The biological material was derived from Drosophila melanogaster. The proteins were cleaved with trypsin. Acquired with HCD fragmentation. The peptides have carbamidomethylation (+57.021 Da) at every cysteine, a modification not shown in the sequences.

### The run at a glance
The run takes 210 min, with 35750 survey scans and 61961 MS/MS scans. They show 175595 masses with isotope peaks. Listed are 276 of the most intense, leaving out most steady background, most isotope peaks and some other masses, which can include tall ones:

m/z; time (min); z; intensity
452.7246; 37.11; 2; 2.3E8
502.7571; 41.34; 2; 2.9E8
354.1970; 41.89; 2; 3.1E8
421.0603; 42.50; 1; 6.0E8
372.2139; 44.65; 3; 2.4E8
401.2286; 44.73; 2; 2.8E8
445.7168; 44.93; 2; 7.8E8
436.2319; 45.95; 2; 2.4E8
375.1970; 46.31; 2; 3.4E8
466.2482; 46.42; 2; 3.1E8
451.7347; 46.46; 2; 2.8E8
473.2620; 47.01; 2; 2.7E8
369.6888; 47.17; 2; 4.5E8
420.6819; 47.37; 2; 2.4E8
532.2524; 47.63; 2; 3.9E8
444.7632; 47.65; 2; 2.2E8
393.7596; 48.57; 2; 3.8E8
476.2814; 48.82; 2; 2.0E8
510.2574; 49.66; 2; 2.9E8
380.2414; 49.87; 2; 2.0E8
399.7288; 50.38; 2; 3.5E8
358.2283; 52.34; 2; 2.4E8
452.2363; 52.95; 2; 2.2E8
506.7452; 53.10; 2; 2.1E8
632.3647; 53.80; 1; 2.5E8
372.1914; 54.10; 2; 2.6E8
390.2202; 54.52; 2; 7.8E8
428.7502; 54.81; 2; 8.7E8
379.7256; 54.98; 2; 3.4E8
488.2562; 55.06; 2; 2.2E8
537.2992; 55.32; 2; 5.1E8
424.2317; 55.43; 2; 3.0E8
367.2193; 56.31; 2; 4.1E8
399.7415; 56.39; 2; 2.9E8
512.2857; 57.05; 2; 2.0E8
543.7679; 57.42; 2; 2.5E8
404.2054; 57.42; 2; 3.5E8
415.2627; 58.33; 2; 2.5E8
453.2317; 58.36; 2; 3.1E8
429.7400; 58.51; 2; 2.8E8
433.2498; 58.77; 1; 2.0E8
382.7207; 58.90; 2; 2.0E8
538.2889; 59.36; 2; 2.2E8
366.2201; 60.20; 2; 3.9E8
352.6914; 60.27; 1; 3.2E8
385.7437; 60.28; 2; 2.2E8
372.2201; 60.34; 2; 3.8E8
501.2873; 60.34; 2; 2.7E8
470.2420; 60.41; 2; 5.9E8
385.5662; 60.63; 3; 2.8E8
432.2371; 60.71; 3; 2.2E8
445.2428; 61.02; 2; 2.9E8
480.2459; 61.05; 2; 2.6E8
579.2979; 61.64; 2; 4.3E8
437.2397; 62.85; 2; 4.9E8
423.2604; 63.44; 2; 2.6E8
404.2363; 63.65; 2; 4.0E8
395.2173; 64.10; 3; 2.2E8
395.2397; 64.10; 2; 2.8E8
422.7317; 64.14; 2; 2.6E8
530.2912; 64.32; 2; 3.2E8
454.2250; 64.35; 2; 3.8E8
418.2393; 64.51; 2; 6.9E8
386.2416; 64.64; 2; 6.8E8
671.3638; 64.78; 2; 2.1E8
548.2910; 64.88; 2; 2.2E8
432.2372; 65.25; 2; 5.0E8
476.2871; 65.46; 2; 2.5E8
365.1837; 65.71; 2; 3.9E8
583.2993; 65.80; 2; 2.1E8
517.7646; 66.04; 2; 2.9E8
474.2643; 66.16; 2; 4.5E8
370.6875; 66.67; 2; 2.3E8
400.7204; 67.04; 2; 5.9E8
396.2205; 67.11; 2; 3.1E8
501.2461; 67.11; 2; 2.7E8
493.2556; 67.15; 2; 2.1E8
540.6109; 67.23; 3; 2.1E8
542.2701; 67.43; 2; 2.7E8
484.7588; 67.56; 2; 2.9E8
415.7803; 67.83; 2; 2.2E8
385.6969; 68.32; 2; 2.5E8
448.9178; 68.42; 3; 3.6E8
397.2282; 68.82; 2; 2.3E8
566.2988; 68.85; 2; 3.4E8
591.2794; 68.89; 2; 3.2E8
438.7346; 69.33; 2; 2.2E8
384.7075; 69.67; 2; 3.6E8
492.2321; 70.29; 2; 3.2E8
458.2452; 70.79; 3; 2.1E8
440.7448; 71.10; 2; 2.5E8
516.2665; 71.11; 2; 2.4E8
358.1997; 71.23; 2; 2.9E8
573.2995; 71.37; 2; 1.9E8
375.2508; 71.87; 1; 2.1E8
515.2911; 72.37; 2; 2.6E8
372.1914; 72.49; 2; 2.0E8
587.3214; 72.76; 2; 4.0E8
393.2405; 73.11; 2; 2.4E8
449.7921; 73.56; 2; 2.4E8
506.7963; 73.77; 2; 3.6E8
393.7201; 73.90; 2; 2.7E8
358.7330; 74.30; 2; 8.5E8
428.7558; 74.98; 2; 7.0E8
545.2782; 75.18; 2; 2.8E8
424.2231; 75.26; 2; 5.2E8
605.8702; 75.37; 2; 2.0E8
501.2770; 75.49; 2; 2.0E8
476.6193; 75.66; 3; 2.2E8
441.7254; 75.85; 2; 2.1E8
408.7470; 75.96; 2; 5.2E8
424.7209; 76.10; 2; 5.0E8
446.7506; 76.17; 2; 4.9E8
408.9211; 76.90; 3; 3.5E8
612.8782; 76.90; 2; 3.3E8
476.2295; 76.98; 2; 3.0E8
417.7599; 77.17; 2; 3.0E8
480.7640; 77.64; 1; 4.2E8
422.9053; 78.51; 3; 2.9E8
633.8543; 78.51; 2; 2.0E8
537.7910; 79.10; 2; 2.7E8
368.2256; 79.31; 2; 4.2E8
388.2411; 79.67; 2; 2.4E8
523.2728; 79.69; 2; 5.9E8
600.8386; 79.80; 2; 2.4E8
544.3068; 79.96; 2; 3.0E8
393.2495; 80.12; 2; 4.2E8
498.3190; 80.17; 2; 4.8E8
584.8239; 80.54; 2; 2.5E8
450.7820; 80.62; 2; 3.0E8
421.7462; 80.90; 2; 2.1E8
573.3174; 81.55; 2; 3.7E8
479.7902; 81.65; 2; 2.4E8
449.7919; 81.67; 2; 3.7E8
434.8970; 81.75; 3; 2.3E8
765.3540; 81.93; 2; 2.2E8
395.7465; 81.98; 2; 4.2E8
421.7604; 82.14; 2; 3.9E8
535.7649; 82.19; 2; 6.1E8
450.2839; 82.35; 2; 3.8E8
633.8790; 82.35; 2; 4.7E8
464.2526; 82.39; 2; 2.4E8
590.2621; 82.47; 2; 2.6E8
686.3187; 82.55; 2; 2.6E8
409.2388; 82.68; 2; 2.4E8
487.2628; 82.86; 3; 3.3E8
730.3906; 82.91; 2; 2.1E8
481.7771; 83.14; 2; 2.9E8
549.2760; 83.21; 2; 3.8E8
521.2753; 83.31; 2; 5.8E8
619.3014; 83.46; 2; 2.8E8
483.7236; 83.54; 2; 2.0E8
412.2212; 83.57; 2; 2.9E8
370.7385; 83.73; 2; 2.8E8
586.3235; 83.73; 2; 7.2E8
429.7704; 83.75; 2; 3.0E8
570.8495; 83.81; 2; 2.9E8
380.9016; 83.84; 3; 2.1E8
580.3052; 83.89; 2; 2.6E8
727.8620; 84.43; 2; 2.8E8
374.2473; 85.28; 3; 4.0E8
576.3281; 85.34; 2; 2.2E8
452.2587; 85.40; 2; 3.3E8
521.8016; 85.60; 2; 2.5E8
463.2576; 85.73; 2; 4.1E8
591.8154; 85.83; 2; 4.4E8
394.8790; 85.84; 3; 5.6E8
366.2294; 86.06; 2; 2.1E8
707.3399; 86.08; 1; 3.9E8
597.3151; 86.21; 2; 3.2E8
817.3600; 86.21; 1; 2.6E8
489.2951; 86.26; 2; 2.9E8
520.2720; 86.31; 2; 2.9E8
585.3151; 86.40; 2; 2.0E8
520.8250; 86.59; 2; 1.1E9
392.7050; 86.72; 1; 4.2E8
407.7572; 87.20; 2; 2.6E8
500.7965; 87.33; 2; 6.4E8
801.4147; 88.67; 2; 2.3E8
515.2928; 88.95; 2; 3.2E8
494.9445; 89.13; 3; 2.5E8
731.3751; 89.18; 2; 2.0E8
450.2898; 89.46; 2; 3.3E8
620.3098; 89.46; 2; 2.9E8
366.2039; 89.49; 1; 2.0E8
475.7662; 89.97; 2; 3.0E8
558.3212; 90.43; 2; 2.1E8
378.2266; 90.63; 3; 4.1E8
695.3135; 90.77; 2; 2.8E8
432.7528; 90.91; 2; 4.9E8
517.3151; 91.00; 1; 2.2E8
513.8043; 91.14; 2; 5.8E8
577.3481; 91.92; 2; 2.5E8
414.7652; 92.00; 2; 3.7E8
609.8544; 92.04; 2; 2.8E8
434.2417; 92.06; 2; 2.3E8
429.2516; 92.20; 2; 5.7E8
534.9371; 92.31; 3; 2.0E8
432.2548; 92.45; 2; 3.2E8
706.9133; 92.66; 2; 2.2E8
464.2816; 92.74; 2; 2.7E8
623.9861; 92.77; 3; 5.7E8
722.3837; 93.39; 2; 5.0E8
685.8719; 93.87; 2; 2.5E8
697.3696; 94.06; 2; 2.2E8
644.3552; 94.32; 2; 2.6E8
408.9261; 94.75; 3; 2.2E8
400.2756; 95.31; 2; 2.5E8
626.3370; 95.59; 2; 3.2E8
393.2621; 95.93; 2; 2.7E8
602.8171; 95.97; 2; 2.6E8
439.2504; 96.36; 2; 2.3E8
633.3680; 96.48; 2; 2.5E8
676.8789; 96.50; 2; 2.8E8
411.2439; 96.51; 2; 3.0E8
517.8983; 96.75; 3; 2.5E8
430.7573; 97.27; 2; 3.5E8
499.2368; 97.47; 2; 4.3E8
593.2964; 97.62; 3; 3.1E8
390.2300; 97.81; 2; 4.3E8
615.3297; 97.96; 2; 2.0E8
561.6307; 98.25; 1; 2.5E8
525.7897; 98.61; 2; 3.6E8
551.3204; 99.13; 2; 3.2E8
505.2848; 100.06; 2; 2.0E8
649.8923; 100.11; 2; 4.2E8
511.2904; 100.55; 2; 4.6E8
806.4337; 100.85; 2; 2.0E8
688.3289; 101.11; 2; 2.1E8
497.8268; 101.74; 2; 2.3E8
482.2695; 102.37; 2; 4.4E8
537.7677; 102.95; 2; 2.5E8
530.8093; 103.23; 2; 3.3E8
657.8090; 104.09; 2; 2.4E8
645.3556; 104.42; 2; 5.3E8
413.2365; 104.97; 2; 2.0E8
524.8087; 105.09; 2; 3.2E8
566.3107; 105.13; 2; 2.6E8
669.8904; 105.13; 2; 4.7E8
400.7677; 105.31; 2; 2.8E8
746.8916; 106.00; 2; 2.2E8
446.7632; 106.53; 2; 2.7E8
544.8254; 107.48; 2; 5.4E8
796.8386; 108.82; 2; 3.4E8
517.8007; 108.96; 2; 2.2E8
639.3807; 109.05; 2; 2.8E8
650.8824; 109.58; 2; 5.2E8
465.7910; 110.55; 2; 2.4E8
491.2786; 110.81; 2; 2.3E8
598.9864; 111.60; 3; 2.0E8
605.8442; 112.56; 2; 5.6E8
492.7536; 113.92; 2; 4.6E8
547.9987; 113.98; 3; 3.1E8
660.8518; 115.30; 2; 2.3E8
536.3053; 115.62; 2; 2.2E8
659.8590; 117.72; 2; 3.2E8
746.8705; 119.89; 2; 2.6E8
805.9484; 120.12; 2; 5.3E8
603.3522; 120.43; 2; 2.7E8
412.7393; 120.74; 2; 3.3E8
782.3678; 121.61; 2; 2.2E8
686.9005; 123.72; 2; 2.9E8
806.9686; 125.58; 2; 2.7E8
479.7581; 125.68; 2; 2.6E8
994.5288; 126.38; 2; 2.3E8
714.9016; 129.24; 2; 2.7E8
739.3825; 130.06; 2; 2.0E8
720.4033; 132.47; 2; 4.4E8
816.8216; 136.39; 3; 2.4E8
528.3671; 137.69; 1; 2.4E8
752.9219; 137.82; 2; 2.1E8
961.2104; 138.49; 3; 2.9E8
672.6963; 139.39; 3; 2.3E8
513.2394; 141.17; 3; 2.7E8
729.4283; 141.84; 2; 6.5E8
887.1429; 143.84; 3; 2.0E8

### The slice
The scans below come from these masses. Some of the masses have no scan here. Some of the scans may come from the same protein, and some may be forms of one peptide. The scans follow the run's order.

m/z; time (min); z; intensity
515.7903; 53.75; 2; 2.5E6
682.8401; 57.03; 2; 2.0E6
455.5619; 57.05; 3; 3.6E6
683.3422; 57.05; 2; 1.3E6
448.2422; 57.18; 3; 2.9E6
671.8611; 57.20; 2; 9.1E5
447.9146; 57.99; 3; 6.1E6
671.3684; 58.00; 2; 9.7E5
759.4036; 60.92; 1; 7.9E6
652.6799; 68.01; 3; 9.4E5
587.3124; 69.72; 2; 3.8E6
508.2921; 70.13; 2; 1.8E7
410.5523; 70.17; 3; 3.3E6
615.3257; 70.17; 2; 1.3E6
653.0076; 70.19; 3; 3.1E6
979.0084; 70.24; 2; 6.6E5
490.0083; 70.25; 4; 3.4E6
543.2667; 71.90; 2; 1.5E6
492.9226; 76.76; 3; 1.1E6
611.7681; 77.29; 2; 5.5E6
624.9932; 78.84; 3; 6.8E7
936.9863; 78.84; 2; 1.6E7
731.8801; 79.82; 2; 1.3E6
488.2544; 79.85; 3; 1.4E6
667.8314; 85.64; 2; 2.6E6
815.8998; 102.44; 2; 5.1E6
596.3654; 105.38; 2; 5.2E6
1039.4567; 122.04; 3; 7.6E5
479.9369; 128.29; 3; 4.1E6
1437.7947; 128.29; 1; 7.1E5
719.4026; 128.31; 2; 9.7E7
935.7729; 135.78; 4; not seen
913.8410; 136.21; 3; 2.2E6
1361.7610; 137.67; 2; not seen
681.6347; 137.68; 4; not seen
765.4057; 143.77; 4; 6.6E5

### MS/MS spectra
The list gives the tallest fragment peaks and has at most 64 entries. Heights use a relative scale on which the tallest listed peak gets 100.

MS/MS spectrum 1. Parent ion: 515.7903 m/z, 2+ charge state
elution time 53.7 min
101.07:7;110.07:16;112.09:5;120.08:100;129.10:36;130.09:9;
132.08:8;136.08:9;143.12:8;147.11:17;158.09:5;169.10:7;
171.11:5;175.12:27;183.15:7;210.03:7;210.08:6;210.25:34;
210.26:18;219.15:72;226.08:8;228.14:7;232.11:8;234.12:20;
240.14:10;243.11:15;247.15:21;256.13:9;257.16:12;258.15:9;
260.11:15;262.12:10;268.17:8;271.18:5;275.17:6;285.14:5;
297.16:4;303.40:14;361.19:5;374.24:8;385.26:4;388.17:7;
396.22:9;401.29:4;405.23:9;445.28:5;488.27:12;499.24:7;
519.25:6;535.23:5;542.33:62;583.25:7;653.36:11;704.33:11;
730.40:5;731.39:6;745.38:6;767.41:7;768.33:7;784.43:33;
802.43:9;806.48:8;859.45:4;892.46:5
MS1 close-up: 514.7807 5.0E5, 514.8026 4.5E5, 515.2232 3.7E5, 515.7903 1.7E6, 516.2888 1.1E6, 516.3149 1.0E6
Ions assigned:
y1+ 147.11
y2+ 275.17
y3+ 374.24
y4+ 445.28
y5+ 542.33
y7+ 784.43
b2+ 247.15
b3+ 361.19
y1-H2O+ 129.10
y1-NH3+ 130.09
y2-H2O+ 257.16
y2-NH3+ 258.15
y6-NH3+ 653.36
y7-NH3+ 767.41
a2+ 219.15
int(AV-CO) 143.12
int(PA) 169.10
int(AV) 171.11
int(VQ) 228.14
int(NQ) 243.11
int(PAV) 268.17
int(QPA) 297.16
int(QPAV) 396.22
immonium Q 101.07
immonium F 120.08
Candidates, best first:
#1 FVNQPAVQK [99%]

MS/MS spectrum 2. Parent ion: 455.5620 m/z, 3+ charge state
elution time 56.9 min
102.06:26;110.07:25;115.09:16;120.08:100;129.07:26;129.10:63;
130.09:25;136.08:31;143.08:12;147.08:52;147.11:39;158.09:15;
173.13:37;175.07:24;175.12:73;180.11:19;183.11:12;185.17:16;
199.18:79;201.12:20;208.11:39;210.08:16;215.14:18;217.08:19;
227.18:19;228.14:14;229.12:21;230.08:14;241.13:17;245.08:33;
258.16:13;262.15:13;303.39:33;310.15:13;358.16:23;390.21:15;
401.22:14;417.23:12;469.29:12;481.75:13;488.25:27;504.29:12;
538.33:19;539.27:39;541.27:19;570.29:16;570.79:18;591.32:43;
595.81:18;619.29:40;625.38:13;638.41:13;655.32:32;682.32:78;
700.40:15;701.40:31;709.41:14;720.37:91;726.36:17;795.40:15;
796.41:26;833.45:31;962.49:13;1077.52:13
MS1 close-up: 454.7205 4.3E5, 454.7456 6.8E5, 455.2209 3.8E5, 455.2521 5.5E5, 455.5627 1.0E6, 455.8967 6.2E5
Ions assigned:
y1+ 175.12
y2+ 262.15
y4+ 504.29
y5+ 591.32
y6+ 720.37
y7+ 833.45
y7++ 417.23
y8+ 962.49
y8++ 481.75
y9+ 1077.52
y9++ 539.27
y10++ 595.81
b2+ 175.07
y1-NH3+ 158.09
a2+ 147.08
int(IDE) 358.16
immonium E 102.06
Candidates, best first:
#1 SSIDEIESNKSR [99%]

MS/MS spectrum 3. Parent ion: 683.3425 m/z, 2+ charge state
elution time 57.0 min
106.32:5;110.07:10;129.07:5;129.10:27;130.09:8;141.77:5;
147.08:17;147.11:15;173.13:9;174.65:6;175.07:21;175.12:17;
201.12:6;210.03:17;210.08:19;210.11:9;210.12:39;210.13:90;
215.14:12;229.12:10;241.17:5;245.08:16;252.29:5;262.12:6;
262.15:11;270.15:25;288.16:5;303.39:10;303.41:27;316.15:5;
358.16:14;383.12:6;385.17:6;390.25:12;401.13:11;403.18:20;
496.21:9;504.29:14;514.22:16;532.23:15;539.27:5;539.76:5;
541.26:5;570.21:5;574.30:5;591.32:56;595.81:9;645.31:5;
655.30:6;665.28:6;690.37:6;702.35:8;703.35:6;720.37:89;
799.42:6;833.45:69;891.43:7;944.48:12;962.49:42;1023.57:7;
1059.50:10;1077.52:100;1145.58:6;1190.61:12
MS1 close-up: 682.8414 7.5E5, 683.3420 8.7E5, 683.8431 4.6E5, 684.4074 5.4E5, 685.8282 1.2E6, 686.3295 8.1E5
Ions assigned:
y1+ 175.12
y2+ 262.15
y3+ 390.25
y4+ 504.29
y5+ 591.32
y6+ 720.37
y7+ 833.45
y8+ 962.49
y9+ 1077.52
y9++ 539.27
y10+ 1190.61
y10++ 595.81
b2+ 175.07
b3+ 288.16
b4+ 403.18
b5+ 532.23
b6+ 645.31
y5-NH3+ 574.30
y6-H2O+ 702.35
y6-NH3+ 703.35
y8-H2O+ 944.48
y9-H2O+ 1059.50
b3-H2O+ 270.15
b4-H2O+ 385.17
b5-H2O+ 514.22
a2+ 147.08
int(SI-CO) 173.13
int(SI) 201.12
int(ID) 229.12
int(DE) 245.08
int(SID) 316.15
int(IDE) 358.16
y9++ M+1 539.76
Candidates, best first:
#1 SSIDEIESNKSR as its M+1 isotope [99%]

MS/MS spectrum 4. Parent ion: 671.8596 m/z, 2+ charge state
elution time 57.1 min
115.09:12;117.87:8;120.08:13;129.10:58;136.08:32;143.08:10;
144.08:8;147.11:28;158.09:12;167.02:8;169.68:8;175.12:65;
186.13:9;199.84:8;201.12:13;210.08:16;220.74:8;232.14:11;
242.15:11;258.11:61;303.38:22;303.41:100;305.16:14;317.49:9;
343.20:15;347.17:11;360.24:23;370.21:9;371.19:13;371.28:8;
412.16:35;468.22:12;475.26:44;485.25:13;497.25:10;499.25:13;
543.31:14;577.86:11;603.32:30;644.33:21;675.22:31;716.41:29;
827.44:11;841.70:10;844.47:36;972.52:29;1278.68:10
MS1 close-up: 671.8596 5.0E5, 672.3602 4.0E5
Ions assigned:
y1+ 147.11
y3+ 360.24
y4+ 475.26
y5+ 603.32
y6+ 716.41
y7+ 844.47
y8+ 972.52
y9++ 543.31
b2+ 143.08
b3+ 258.11
b4+ 371.19
b5+ 499.25
y1-H2O+ 129.10
y7-NH3+ 827.44
a2+ 115.09
a4+ 343.20
int(LQQ) 370.21
Candidates, best first:
#1 AADLQQLQN[Deamidated]GRK [99%]

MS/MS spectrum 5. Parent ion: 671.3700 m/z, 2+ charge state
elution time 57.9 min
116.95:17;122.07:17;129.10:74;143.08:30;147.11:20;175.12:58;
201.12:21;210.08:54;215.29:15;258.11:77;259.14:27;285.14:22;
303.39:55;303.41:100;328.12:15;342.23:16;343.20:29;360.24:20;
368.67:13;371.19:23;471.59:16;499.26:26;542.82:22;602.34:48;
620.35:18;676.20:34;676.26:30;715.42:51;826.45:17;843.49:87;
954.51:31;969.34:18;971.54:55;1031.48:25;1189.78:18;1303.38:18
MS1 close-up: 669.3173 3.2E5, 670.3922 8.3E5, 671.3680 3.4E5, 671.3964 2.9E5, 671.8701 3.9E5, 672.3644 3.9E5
Against scan 4, the neutral mass is about 0.98 Da lighter. Recurring here: that scan's b2+, b3+, b4+, b5+, y1+ and y3+. Moved by the same mass, divided by the ion's charge: that scan's y5+ to 602.34, y6+ to 715.42, y7+ to 843.49, y8+ to 971.54, y9++ to 542.82.
Ions assigned:
y1+ 147.11
y3+ 360.24
y5+ 602.34
y6+ 715.42
y7+ 843.49
y8+ 971.54
y9++ 542.82
b2+ 143.08
b3+ 258.11
b4+ 371.19
b5+ 499.26
y1-H2O+ 129.10
y3-H2O+ 342.23
y7-NH3+ 826.45
y8-NH3+ 954.51
a4+ 343.20
Candidates, best first:
#1 AADLQQLQNGRK [99%]

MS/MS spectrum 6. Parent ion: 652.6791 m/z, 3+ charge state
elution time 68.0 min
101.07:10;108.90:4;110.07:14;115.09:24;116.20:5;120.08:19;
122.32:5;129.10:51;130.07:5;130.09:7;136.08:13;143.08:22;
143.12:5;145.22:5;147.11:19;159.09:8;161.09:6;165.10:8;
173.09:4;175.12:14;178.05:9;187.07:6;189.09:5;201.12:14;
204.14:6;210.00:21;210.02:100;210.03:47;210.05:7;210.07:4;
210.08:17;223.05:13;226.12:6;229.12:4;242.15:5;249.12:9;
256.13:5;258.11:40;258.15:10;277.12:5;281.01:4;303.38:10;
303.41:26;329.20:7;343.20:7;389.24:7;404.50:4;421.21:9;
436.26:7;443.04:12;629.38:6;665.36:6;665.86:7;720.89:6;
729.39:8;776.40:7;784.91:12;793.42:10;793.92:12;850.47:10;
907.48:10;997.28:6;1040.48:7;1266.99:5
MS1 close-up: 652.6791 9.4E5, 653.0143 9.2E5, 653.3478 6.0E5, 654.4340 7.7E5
Compared with scan 5, the neutral mass is about 614.29 Da heavier. Shared peaks include that scan's b2+, b3+ and y1+.
Ions assigned:
y1+ 147.11
y3+ 389.24
y11++ 665.36
y12++ 729.39
y13++ 793.42
y15++ 907.48
b2+ 143.08
b3+ 258.11
y1-H2O+ 129.10
y1-NH3+ 130.09
y2-H2O+ 258.15
y2-NH3++ 130.07
y13-NH3++ 784.91
a2+ 115.09
immonium Q 101.07
y11++ M+1 665.86
y13++ M+1 793.92
Candidates, best first:
#1 AADLQQLQNGRKEDLEK [90%]

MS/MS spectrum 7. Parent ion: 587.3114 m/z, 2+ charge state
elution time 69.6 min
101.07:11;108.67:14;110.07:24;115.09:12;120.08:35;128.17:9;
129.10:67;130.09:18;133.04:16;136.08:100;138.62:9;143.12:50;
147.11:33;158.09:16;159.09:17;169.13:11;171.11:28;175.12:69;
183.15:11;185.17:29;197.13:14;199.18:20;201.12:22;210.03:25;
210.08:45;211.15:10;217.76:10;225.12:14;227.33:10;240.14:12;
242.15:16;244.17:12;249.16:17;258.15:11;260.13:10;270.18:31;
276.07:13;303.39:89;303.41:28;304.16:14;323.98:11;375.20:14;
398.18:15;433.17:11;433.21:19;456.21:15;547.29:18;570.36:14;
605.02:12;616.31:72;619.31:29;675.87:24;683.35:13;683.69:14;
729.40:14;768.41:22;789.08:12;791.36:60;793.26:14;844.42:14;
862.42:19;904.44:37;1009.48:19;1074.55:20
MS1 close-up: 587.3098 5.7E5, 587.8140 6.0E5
Ions assigned:
y1+ 147.11
y3+ 375.20
y5+ 547.29
y7+ 791.36
y8+ 904.44
y10+ 1074.55
b3+ 270.18
y1-NH3+ 130.09
a2+ 129.10
Candidates, best first:
#1 VGLIDETANNK [99%]

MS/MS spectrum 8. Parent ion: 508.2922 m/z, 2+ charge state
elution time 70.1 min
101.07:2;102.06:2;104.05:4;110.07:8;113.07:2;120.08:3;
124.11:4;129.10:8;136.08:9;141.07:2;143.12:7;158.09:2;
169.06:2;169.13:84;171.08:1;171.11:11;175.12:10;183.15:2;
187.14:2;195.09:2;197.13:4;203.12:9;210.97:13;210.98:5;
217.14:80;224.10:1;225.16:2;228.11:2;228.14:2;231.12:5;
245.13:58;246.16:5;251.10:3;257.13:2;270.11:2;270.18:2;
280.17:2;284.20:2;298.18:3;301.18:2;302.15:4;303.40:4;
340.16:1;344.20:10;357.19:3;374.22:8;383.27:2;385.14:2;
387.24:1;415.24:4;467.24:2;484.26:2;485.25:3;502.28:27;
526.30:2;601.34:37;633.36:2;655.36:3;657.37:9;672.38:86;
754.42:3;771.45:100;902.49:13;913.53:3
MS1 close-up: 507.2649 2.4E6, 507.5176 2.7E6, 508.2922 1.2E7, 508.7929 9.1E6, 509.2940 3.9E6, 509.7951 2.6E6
Ions assigned:
y1+ 175.12
y2+ 246.16
y3+ 374.22
y4+ 502.28
y5+ 601.34
y5++ 301.18
y6+ 672.38
y7+ 771.45
y8+ 902.49
b2+ 245.13
b3+ 344.20
b4+ 415.24
y1-NH3+ 158.09
y3-NH3+ 357.19
y4-H2O+ 484.26
y4-NH3+ 485.25
y6-NH3+ 655.36
y7-NH3+ 754.42
a2+ 217.14
a4+ 387.24
int(VA-CO) 143.12
int(VA) 171.11
int(MV-CO) 203.12
int(VQ) 228.14
int(MV) 231.12
int(QQ) 257.13
int(VAV) 270.18
int(MVA) 302.15
immonium Q 101.07
immonium M 104.05
Candidates, best first:
#1 LMVAVQQAR [99%]

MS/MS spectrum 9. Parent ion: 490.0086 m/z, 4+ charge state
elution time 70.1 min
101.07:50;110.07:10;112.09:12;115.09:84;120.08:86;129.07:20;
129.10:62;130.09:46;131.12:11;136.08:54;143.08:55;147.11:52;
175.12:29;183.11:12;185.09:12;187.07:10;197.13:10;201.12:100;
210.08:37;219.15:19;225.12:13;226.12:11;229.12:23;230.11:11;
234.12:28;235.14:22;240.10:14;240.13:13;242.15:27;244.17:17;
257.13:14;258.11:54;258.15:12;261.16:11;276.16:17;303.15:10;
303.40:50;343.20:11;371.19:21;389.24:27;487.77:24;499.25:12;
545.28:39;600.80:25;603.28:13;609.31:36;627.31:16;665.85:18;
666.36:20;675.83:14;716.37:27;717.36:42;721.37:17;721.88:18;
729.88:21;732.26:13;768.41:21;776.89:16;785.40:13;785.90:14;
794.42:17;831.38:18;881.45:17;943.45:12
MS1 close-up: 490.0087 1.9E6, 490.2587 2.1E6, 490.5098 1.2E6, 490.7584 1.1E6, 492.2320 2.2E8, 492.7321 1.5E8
Against scan 6, this peptide measures about 0.99 Da heavier. Shared peaks include that scan's b2+, b3+, y1+ and y3+. Shifted by that mass, divided by the ion's charge: that scan's y11++ to 665.85, y12++ to 729.88.
Ions assigned:
y1+ 147.11
y2+ 276.16
y3+ 389.24
y8++ 487.77
y9++ 545.28
y10++ 609.31
y11++ 665.85
y12++ 729.88
b2+ 143.08
b3+ 258.11
b4+ 371.19
b5+ 499.25
b6+ 627.31
y1-H2O+ 129.10
y1-NH3+ 130.09
y2-H2O+ 258.15
y10-NH3++ 600.80
y12-NH3++ 721.37
y13-NH3++ 785.40
b3-H2O+ 240.10
a2+ 115.09
a3+ 230.11
a4+ 343.20
immonium Q 101.07
immonium R-NH3 112.09
y11++ M+1 666.36
y12-NH3++ M+1 721.88
y13-NH3++ M+1 785.90
Candidates, best first:
#1 AADLQQLQN[Deamidated]GRKEDLEK [98%]

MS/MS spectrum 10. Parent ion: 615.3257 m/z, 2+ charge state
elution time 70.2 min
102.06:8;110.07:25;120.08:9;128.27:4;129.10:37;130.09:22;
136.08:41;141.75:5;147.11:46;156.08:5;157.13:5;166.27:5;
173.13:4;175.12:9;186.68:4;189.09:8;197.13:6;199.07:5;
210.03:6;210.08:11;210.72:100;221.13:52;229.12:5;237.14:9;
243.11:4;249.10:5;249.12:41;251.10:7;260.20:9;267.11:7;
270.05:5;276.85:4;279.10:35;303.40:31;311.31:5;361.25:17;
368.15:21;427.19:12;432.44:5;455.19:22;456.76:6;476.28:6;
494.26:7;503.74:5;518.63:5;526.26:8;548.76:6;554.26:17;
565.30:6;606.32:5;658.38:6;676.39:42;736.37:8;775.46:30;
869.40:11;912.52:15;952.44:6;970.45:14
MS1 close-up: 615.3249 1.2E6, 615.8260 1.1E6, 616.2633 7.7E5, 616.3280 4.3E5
Ions assigned:
y1+ 147.11
y2+ 260.20
y3+ 361.25
y4+ 476.28
y6+ 676.39
y7+ 775.46
y8+ 912.52
y8++ 456.76
b2+ 189.09
b4+ 455.19
b5+ 554.26
b8+ 869.40
b9+ 970.45
y1-H2O+ 129.10
y1-NH3+ 130.09
y6-H2O+ 658.38
b7-H2O+ 736.37
b9-H2O+ 952.44
a4+ 427.19
a5+ 526.26
parent-H2O++ 606.32
immonium E 102.06
immonium H 110.07
Candidates, best first:
#1 TSEHVSLDTIK [99%]

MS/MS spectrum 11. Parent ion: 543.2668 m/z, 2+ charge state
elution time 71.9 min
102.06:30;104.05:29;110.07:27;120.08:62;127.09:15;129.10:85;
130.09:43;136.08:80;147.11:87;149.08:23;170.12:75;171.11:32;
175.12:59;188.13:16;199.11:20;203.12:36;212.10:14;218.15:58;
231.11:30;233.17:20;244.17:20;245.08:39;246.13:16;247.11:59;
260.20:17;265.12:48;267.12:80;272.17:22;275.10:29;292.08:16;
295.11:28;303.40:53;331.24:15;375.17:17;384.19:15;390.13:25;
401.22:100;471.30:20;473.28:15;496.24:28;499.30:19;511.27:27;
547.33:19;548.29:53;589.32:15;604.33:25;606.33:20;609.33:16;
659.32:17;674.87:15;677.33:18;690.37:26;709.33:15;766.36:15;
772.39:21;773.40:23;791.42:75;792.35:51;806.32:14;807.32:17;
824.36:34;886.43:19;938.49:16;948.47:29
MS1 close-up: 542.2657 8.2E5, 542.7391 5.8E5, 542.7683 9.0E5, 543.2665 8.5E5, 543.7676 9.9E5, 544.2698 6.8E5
Ions assigned:
y1+ 147.11
y2+ 260.20
y3+ 331.24
y5+ 589.32
y6+ 690.37
y7+ 791.42
y8+ 938.49
b2+ 295.11
y1-H2O+ 129.10
y1-NH3+ 130.09
y7-H2O+ 773.40
b2-CH4SO+ 231.11
a2+ 267.12
parent-CH4SO++ 511.27
immonium E 102.06
immonium M 104.05
immonium F 120.08
Candidates, best first:
#1 M[Oxidation]FTTEEALK [99%]

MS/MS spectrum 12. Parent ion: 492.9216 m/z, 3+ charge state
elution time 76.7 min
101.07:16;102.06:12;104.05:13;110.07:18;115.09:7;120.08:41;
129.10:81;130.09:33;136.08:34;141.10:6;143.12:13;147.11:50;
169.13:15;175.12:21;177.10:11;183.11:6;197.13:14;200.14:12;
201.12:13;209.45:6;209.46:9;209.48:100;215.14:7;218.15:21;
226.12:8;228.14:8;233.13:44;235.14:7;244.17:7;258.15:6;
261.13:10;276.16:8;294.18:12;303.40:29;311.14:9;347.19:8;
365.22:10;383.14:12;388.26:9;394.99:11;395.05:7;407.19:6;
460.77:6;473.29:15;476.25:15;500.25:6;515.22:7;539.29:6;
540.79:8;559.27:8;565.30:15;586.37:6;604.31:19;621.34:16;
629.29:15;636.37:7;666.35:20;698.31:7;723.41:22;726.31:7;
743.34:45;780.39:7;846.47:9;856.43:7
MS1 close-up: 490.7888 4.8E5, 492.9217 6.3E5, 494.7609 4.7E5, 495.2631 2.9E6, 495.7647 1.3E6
Ions assigned:
y1+ 147.11
y2+ 294.18
y3+ 365.22
y3++ 183.11
y5+ 621.34
b4+ 500.25
b5+ 629.29
b6+ 743.34
b7+ 856.43
y1-H2O+ 129.10
y1-NH3+ 130.09
y4-NH3+ 476.25
y5-NH3+ 604.31
b6-NH3+ 726.31
a2+ 201.12
int(RDEN) 515.22
immonium Q 101.07
immonium E 102.06
immonium F 120.08
Candidates, best first:
#1 LDRDENIQQAFK [99%]

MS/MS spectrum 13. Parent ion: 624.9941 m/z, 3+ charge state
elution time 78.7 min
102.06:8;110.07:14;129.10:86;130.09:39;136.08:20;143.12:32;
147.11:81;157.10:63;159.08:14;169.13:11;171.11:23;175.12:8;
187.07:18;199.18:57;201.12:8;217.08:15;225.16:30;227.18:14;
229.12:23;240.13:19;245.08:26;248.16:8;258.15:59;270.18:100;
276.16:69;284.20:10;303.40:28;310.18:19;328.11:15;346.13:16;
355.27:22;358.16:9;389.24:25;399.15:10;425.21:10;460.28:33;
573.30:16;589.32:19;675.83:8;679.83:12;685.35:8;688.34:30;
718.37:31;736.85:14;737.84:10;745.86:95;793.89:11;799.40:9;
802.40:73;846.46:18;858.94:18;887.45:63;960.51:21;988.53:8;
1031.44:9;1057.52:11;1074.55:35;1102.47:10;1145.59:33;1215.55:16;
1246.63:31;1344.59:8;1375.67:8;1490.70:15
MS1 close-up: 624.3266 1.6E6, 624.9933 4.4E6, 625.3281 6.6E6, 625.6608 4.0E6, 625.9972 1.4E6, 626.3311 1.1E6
Compared with scan 7, the neutral mass is about 699.35 Da heavier. The peaks in common include that scan's b3+ and y1+. Shifted by that mass: that scan's y3+ to 1074.55 (y9+ here), y5+ to 1246.63 (y11+ here), y7+ to 1490.70 (y13+ here).
Ions assigned:
y1+ 147.11
y2+ 276.16
y3+ 389.24
y4+ 460.28
y5+ 589.32
y6+ 718.37
y7+ 846.46
y8+ 960.51
y9+ 1074.55
y10+ 1145.59
y10++ 573.30
y11+ 1246.63
y12+ 1375.67
y12++ 688.34
y13+ 1490.70
y13++ 745.86
y14++ 802.40
y15++ 858.94
y16++ 887.45
b2+ 157.10
b3+ 270.18
y1-NH3+ 130.09
y2-H2O+ 258.15
y9-NH3+ 1057.52
y12-NH3++ 679.83
y13-H2O++ 736.85
y14-NH3++ 793.89
a2+ 129.10
int(GL-CO) 143.12
int(GL) 171.11
int(LI-CO) 199.18
int(ID-CO) 201.12
int(DE-CO) 217.08
int(LI) 227.18
int(ID) 229.12
int(DE) 245.08
int(GLI) 284.20
int(DET-H2O) 328.11
int(DET) 346.13
int(IDE) 358.16
immonium E 102.06
Candidates, best first:
#1 VGLIDETANNKEEAIEK [99%]

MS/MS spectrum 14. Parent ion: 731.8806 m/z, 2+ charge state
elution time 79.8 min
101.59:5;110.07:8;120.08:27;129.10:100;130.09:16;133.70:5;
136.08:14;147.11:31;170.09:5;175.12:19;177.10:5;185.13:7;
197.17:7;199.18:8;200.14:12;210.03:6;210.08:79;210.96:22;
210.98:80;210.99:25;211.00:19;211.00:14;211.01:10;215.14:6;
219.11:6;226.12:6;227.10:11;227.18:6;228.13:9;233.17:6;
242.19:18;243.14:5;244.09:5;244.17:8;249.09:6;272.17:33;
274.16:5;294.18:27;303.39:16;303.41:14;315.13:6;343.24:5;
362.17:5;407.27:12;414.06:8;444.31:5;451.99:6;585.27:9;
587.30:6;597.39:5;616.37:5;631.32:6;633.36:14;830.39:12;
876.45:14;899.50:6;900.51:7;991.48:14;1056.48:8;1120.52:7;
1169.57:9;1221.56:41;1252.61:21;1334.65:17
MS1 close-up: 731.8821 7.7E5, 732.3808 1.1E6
Ions assigned:
y1+ 147.11
y2+ 294.18
y3+ 407.27
y5+ 633.36
y7+ 876.45
y8+ 991.48
y9+ 1120.52
y10+ 1221.56
y11+ 1334.65
b2+ 242.19
b3+ 343.24
b5+ 587.30
b7+ 830.39
b9+ 1056.48
b10+ 1169.57
y1-H2O+ 129.10
y1-NH3+ 130.09
immonium F 120.08
Candidates, best first:
#1 KLTEDENPELFK [99%]

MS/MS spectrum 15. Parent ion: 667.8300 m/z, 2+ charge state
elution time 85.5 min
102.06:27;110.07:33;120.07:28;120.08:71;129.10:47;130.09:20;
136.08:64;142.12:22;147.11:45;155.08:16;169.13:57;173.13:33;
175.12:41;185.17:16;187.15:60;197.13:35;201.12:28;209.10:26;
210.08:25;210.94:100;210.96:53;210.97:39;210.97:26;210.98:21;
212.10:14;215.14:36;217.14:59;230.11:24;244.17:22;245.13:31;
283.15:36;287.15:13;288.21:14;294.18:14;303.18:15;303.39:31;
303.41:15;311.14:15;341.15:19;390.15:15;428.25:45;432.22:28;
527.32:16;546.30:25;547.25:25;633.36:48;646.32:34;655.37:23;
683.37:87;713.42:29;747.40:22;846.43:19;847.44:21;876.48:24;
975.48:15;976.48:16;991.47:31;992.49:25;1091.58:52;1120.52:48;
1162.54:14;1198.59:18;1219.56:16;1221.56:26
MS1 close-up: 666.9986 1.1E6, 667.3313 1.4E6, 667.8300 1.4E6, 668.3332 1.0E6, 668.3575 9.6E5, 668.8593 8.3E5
Against scan 14, the neutral mass is about 128.10 Da lighter. Shared peaks include scan 14's y1+, y2+, y5+, y8+, y9+ and y10+. Moved by the same mass: scan 14's b3+ to 215.14 (b2+ here).
Ions assigned:
y1+ 147.11
y2+ 294.18
y5+ 633.36
y6+ 747.40
y8+ 991.47
y9+ 1120.52
y10+ 1221.56
b2+ 215.14
y1-H2O+ 129.10
y1-NH3+ 130.09
b2-H2O+ 197.13
a2+ 187.15
int(ENP) 341.15
immonium E 102.06
immonium F 120.08
Candidates, best first:
#1 LTEDENPELFK [99%]
Probably co-isolated: IMNTYSVVPSPK (2+, m/z 668.36): y2+ 244.17, b2+ 245.13, y4+ 428.25, y5+ 527.32, y7+ 713.42, y8+ 876.48, y10+ 1091.58

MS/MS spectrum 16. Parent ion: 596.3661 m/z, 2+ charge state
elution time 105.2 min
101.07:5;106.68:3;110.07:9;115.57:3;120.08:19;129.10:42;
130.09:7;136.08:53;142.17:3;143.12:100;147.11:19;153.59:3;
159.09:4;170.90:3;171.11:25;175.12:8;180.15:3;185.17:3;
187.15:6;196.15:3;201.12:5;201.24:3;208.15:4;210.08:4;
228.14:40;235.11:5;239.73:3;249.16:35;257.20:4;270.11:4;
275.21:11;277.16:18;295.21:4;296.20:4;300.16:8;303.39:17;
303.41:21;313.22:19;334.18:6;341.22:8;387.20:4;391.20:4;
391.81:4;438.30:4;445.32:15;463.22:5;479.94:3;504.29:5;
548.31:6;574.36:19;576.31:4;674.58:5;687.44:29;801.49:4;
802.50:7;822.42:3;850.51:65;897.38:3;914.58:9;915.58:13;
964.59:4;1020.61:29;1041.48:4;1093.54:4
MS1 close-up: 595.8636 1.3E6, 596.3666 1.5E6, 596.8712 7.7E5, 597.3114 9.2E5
Ions assigned:
y1+ 147.11
y2+ 275.21
y4+ 445.32
y5+ 574.36
y6+ 687.44
y7+ 850.51
y9+ 1020.61
b2+ 171.11
b3+ 228.14
b4+ 341.22
b5+ 504.29
y1-H2O+ 129.10
y1-NH3+ 130.09
y2-H2O+ 257.20
a2+ 143.12
a4+ 313.22
int(IY-CO) 249.16
int(IY) 277.16
int(LEG) 300.16
int(GIY) 334.18
int(YLEG) 463.22
immonium Y 136.08
Candidates, best first:
#1 GLGIYLEGLKK as its M+1 isotope [99%]

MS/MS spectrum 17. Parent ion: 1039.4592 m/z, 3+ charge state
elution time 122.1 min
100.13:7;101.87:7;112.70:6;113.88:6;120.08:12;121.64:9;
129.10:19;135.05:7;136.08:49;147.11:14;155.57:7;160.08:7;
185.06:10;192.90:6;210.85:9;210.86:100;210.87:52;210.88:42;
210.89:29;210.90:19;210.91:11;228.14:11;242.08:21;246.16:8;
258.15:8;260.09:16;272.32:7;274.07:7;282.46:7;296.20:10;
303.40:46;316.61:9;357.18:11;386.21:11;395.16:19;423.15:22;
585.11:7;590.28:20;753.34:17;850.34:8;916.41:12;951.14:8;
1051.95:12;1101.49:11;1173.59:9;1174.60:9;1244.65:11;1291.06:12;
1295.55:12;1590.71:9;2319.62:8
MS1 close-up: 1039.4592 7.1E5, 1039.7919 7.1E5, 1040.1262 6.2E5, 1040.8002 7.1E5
Ions assigned:
y1+ 147.11
y5+ 590.28
y6+ 753.34
y7+ 916.41
y10+ 1295.55
y16++ 1051.95
y17++ 1101.49
y20++ 1291.06
b3+ 260.09
b4+ 423.15
y1-H2O+ 129.10
y2-NH3+ 258.15
y3-H2O+ 386.21
b2-H2O+ 185.06
b3-H2O+ 242.08
a4+ 395.16
immonium F 120.08
immonium Y 136.08
Candidates, best first:
#1 DSGYLTYDVPFREYDYSEYYGQ[Deamidated]EQK [65%]
#2 DSGYLTYDVPFREYDYSEYYGQEQ[Deamidated]K [25%]
The site of the modification is ambiguous.

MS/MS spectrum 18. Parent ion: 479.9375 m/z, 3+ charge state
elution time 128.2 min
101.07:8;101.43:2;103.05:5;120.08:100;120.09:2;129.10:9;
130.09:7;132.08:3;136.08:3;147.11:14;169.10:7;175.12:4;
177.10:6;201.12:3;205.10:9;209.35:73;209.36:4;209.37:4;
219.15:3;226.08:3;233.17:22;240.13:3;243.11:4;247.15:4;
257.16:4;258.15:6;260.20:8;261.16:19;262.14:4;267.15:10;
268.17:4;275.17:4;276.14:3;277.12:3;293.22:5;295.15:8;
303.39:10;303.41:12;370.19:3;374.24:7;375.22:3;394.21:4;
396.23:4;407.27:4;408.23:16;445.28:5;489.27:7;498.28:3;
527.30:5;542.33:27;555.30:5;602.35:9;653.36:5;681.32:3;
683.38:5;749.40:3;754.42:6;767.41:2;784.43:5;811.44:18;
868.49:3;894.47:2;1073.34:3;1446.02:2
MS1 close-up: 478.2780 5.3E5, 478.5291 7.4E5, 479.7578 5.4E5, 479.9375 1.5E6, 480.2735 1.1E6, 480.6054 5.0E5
Relative to scan 1, this peptide measures about 407.22 Da heavier. The peaks in common include scan 1's y1+, y2+, y3+, y4+, y5+ and y7+.
Ions assigned:
y1+ 147.11
y2+ 275.17
y3+ 374.24
y4+ 445.28
y5+ 542.33
y7+ 784.43
b2+ 261.16
b3+ 408.23
b4+ 555.30
y1-H2O+ 129.10
y1-NH3+ 130.09
y2-H2O+ 257.16
y2-NH3+ 258.15
y6-NH3+ 653.36
y7-NH3+ 767.41
a2+ 233.17
a4+ 527.30
int(PA) 169.10
int(FV-CO) 219.15
int(NQ) 243.11
int(FV) 247.15
int(FF-CO) 267.15
int(PAV) 268.17
int(FF) 295.15
int(FFV) 394.21
int(QPAV) 396.23
immonium Q 101.07
immonium F 120.08
Candidates, best first:
#1 FLFFVNQPAVQK [99%]
Probably co-isolated: FGAFEFLK (2+, m/z 479.76): b2+ 205.10, y2+ 260.20, b3+ 276.14, y3+ 407.27, y5+ 683.38, y6+ 754.42, y7+ 811.44

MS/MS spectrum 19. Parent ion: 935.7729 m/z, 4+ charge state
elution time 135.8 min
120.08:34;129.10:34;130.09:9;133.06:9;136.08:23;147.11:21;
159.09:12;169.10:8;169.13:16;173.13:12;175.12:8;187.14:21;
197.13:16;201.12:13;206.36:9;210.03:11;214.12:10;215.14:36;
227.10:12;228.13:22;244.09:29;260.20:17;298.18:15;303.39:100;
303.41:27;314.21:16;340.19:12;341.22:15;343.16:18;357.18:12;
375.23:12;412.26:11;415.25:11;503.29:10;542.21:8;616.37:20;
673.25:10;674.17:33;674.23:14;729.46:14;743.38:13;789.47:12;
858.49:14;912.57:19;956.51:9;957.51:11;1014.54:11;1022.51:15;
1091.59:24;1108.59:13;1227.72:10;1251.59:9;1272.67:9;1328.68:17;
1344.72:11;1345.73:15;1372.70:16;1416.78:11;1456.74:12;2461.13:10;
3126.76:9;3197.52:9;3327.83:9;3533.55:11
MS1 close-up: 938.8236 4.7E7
Ions assigned:
y1+ 147.11
y2+ 260.20
y3+ 375.23
y4+ 503.29
y5+ 616.37
y6+ 729.46
y7+ 858.49
y19++ 1091.59
y30+++ 1108.59
b2+ 215.14
b4+ 415.25
y1-H2O+ 129.10
y1-NH3+ 130.09
b2-H2O+ 197.13
b3-H2O+ 298.18
a2+ 187.14
int(LNL) 341.22
int(EVN) 343.16
int(NLE) 357.18
Candidates, best first:
#1 LTTVEVNDKTGIATLTM[Oxidation]NRPPVN[Deamidated]GLNLELLQDLK as its M+2 isotope [45%]
#2 LTTVEVN[Deamidated]DKTGIATLTM[Oxidation]NRPPVNGLNLELLQDLK as its M+2 isotope [15%]
#3 LTTVEVNDKTGIATLTM[Oxidation]NRPPVNGLNLELLQDLK as its M+3 isotope [15%]
#4 LTTVEVNDKTGIATLTM[Oxidation]N[Deamidated]RPPVNGLNLELLQDLK as its M+2 isotope [5%]
Deamidation and a 13C precursor both add about 1 Da.

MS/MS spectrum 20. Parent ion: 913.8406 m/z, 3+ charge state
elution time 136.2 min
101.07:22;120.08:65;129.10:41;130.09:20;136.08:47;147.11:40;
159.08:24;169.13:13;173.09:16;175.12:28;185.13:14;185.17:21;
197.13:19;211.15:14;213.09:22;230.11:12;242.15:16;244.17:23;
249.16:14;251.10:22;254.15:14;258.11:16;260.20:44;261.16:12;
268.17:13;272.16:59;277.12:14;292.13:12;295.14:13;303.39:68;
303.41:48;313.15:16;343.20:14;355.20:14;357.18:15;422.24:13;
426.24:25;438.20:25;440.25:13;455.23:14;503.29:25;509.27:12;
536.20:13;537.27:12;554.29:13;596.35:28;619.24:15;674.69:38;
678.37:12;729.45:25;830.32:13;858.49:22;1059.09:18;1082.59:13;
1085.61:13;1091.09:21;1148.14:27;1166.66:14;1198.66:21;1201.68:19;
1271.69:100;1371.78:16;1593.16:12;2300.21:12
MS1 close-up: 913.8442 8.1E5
Ions assigned:
y1+ 147.11
y2+ 260.20
y4+ 503.29
y6+ 729.45
y7+ 858.49
y20++ 1148.14
b2+ 159.08
b3+ 272.16
b4+ 343.20
y1-H2O+ 129.10
y1-NH3+ 130.09
y19-H2O++ 1082.59
b3-H2O+ 254.15
b5-H2O+ 426.24
a3+ 244.17
int(GIA) 242.15
int(NLE) 357.18
immonium Q 101.07
Candidates, best first:
#1 TGIATLTM[Oxidation]NRPPVN[Deamidated]GLNLELLQDLK as its M+1 isotope [45%]
#2 TGIATLTM[Oxidation]NRPPVNGLNLELLQDLK as its M+2 isotope [35%]
#3 TGIATLTM[Oxidation]NRPPVNGLN[Deamidated]LELLQDLK as its M+1 isotope [5%]
#4 TGIATLTM[Oxidation]N[Deamidated]RPPVNGLNLELLQDLK as its M+1 isotope [5%]
Deamidation and a 13C precursor both add about 1 Da.

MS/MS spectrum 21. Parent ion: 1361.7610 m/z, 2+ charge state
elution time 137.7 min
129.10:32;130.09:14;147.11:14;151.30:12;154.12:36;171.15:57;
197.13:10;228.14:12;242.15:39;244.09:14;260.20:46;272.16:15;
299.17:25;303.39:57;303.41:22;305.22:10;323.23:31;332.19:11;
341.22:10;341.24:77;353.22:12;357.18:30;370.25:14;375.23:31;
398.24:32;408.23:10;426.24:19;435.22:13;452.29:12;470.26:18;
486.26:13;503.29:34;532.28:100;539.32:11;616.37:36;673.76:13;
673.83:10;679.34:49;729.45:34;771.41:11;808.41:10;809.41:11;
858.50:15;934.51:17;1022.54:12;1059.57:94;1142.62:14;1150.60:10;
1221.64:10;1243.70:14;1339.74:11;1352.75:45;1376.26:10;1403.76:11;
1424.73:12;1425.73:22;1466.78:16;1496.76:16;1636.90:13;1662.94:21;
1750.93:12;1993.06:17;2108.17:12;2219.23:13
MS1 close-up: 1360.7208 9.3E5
Ions assigned:
y1+ 147.11
y2+ 260.20
y3+ 375.23
y4+ 503.29
y5+ 616.37
y6+ 729.45
y7+ 858.50
y15+ 1662.94
b3+ 272.16
b10+ 1059.57
b13+ 1352.75
b14+ 1466.78
b16+ 1636.90
b17+ 1750.93
b19+ 1993.06
b21+ 2219.23
y1-H2O+ 129.10
y1-NH3+ 130.09
y4-NH3+ 486.26
b5-H2O+ 426.24
b6-H2O+ 539.32
b8-H2O+ 771.41
int(GIA) 242.15
int(LNL) 341.22
int(NLE) 357.18
int(GLNL) 398.24
int(PPVN) 408.23
int(LNLE) 470.26
Candidates, best first:
#1 TGIATLTMNRPPVNGLNLELLQDLK as its M+1 isotope [99%]

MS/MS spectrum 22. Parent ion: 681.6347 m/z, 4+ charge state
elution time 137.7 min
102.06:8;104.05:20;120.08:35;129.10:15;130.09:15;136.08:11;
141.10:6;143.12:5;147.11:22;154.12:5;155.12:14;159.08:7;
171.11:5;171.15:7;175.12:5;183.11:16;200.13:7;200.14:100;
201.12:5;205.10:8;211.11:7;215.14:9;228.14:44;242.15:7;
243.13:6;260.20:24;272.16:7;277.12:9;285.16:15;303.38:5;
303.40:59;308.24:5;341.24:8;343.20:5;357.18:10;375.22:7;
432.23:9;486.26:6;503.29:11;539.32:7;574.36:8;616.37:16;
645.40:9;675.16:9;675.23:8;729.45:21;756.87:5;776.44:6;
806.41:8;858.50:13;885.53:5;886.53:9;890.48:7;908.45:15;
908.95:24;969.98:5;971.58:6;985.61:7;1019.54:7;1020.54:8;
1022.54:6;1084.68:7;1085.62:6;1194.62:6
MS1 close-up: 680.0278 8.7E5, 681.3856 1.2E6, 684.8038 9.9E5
Ions assigned:
y1+ 147.11
y2+ 260.20
y3+ 375.22
y4+ 503.29
y5+ 616.37
y6+ 729.45
y7+ 858.50
y8+ 971.58
y9+ 1085.62
b2+ 159.08
b3+ 272.16
b4+ 343.20
y1-H2O+ 129.10
y1-NH3+ 130.09
y4-NH3+ 486.26
b6-H2O+ 539.32
int(GIA) 242.15
int(NGL) 285.16
int(NLE) 357.18
immonium E 102.06
immonium M 104.05
Candidates, best first:
#1 TGIATLTMNRPPVNGLNLELLQDLK as its M+2 isotope [85%]
#2 TGIATLTMNRPPVN[Deamidated]GLNLELLQDLK as its M+1 isotope [10%]
Deamidation and a 13C precursor both add about 1 Da.

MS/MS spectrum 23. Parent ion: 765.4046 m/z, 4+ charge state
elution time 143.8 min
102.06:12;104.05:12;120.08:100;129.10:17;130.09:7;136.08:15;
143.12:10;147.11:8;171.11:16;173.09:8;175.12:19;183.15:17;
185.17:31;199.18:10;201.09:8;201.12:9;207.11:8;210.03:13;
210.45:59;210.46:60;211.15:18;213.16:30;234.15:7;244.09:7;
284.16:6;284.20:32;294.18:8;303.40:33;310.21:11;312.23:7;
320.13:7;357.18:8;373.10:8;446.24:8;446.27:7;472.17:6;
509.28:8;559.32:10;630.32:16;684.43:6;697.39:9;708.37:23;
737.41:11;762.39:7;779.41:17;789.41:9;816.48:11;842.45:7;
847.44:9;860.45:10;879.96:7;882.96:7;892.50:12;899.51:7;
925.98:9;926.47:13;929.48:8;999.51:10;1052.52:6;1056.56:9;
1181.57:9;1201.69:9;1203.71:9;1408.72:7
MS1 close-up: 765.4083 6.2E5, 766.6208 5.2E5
Ions assigned:
y1+ 175.12
y5+ 630.32
y8+ 1052.52
y9+ 1181.57
y16++ 925.98
y17++ 999.51
b2+ 171.11
b3+ 284.20
a2+ 143.12
int(AGLD) 357.18
immonium E 102.06
immonium M 104.05
immonium F 120.08
immonium Y 136.08
y16++ M+1 926.47
Candidates, best first:
#1 GLILTSSSSTIFSAGLDILEMYKPDKDR as its M+1 isotope [90%]

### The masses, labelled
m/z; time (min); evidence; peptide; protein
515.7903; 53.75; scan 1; FVNQPAVQK; Enoyl-CoA delta isomerase 1, mitochondrial (Q9VL68)
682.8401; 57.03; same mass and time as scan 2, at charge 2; SSIDEIESNKSR; Enoyl-CoA delta isomerase 1, mitochondrial (Q9VL68)
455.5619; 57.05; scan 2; SSIDEIESNKSR; Enoyl-CoA delta isomerase 1, mitochondrial (Q9VL68)
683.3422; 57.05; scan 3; SSIDEIESNKSR as its M+1 isotope; Enoyl-CoA delta isomerase 1, mitochondrial (Q9VL68)
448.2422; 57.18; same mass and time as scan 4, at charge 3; AADLQQLQN[Deamidated]GRK; Enoyl-CoA delta isomerase 1, mitochondrial (Q9VL68)
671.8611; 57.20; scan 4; AADLQQLQN[Deamidated]GRK; Enoyl-CoA delta isomerase 1, mitochondrial (Q9VL68)
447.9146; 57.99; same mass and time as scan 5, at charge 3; AADLQQLQNGRK; Enoyl-CoA delta isomerase 1, mitochondrial (Q9VL68)
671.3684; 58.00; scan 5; AADLQQLQNGRK; Enoyl-CoA delta isomerase 1, mitochondrial (Q9VL68)
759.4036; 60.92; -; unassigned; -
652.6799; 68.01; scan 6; AADLQQLQNGRKEDLEK; Enoyl-CoA delta isomerase 1, mitochondrial (Q9VL68)
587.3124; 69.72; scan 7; VGLIDETANNK; Enoyl-CoA delta isomerase 1, mitochondrial (Q9VL68)
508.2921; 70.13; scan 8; LMVAVQQAR; mRpS18B
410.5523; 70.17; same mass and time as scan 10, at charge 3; TSEHVSLDTIK; Timmdc1
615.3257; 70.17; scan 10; TSEHVSLDTIK; Timmdc1
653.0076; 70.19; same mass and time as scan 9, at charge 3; AADLQQLQN[Deamidated]GRKEDLEK; Enoyl-CoA delta isomerase 1, mitochondrial (Q9VL68)
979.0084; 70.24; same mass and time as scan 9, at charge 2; AADLQQLQN[Deamidated]GRKEDLEK; Enoyl-CoA delta isomerase 1, mitochondrial (Q9VL68)
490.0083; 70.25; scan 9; AADLQQLQN[Deamidated]GRKEDLEK; Enoyl-CoA delta isomerase 1, mitochondrial (Q9VL68)
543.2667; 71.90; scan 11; M[Oxidation]FTTEEALK; Enoyl-CoA delta isomerase 1, mitochondrial (Q9VL68)
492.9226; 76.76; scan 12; LDRDENIQQAFK; Timmdc1
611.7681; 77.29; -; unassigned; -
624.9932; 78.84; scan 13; VGLIDETANNKEEAIEK; Enoyl-CoA delta isomerase 1, mitochondrial (Q9VL68)
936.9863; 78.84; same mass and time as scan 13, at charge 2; VGLIDETANNKEEAIEK; Enoyl-CoA delta isomerase 1, mitochondrial (Q9VL68)
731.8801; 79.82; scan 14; KLTEDENPELFK; Timmdc1
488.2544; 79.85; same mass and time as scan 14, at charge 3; KLTEDENPELFK; Timmdc1
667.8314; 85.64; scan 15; LTEDENPELFK; Timmdc1
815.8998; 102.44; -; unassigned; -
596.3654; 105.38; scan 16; GLGIYLEGLKK as its M+1 isotope; Enoyl-CoA delta isomerase 1, mitochondrial (Q9VL68)
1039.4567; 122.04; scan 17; DSGYLTYDVPFREYDYSEYYGQ[Deamidated]EQK (site uncertain); mRpS18B
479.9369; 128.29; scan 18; FLFFVNQPAVQK; Enoyl-CoA delta isomerase 1, mitochondrial (Q9VL68)
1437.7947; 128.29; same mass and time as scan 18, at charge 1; FLFFVNQPAVQK; Enoyl-CoA delta isomerase 1, mitochondrial (Q9VL68)
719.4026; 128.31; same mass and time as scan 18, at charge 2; FLFFVNQPAVQK; Enoyl-CoA delta isomerase 1, mitochondrial (Q9VL68)
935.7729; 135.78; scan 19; LTTVEVNDKTGIATLTM[Oxidation]NRPPVN[Deamidated]GLNLELLQDLK as its M+2 isotope (uncertain); Enoyl-CoA delta isomerase 1, mitochondrial (Q9VL68)
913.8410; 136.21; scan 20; TGIATLTM[Oxidation]NRPPVN[Deamidated]GLNLELLQDLK as its M+1 isotope (uncertain); Enoyl-CoA delta isomerase 1, mitochondrial (Q9VL68)
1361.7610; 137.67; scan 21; TGIATLTMNRPPVNGLNLELLQDLK as its M+1 isotope; Enoyl-CoA delta isomerase 1, mitochondrial (Q9VL68)
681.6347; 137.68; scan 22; TGIATLTMNRPPVNGLNLELLQDLK as its M+2 isotope; Enoyl-CoA delta isomerase 1, mitochondrial (Q9VL68)
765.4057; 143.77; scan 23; GLILTSSSSTIFSAGLDILEMYKPDKDR as its M+1 isotope; Enoyl-CoA delta isomerase 1, mitochondrial (Q9VL68)

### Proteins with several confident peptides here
- Scans 1, 2, 3, 4, 5, 6, 7, 9, 11, 13, 16, 18, 19, 20, 21, 22 and 23: 12 peptides of Enoyl-CoA delta isomerase 1, mitochondrial (Dmel\CG4598, Q9VL68). These scans cover residues 25-98, 187-212 and 237-276 of its 281 residues.
- Scans 8 and 17: 2 peptides of Small ribosomal subunit protein mS40 (mRpS18B, Q9VIN9). These scans cover residues 168-201 of its 204 residues.
- Scans 10, 12, 14 and 15: 4 peptides of Complex I assembly factor TIMMDC1, mitochondrial (Timmdc1, P81928). These scans cover residues 222-245 and 251-261 of its 261 residues.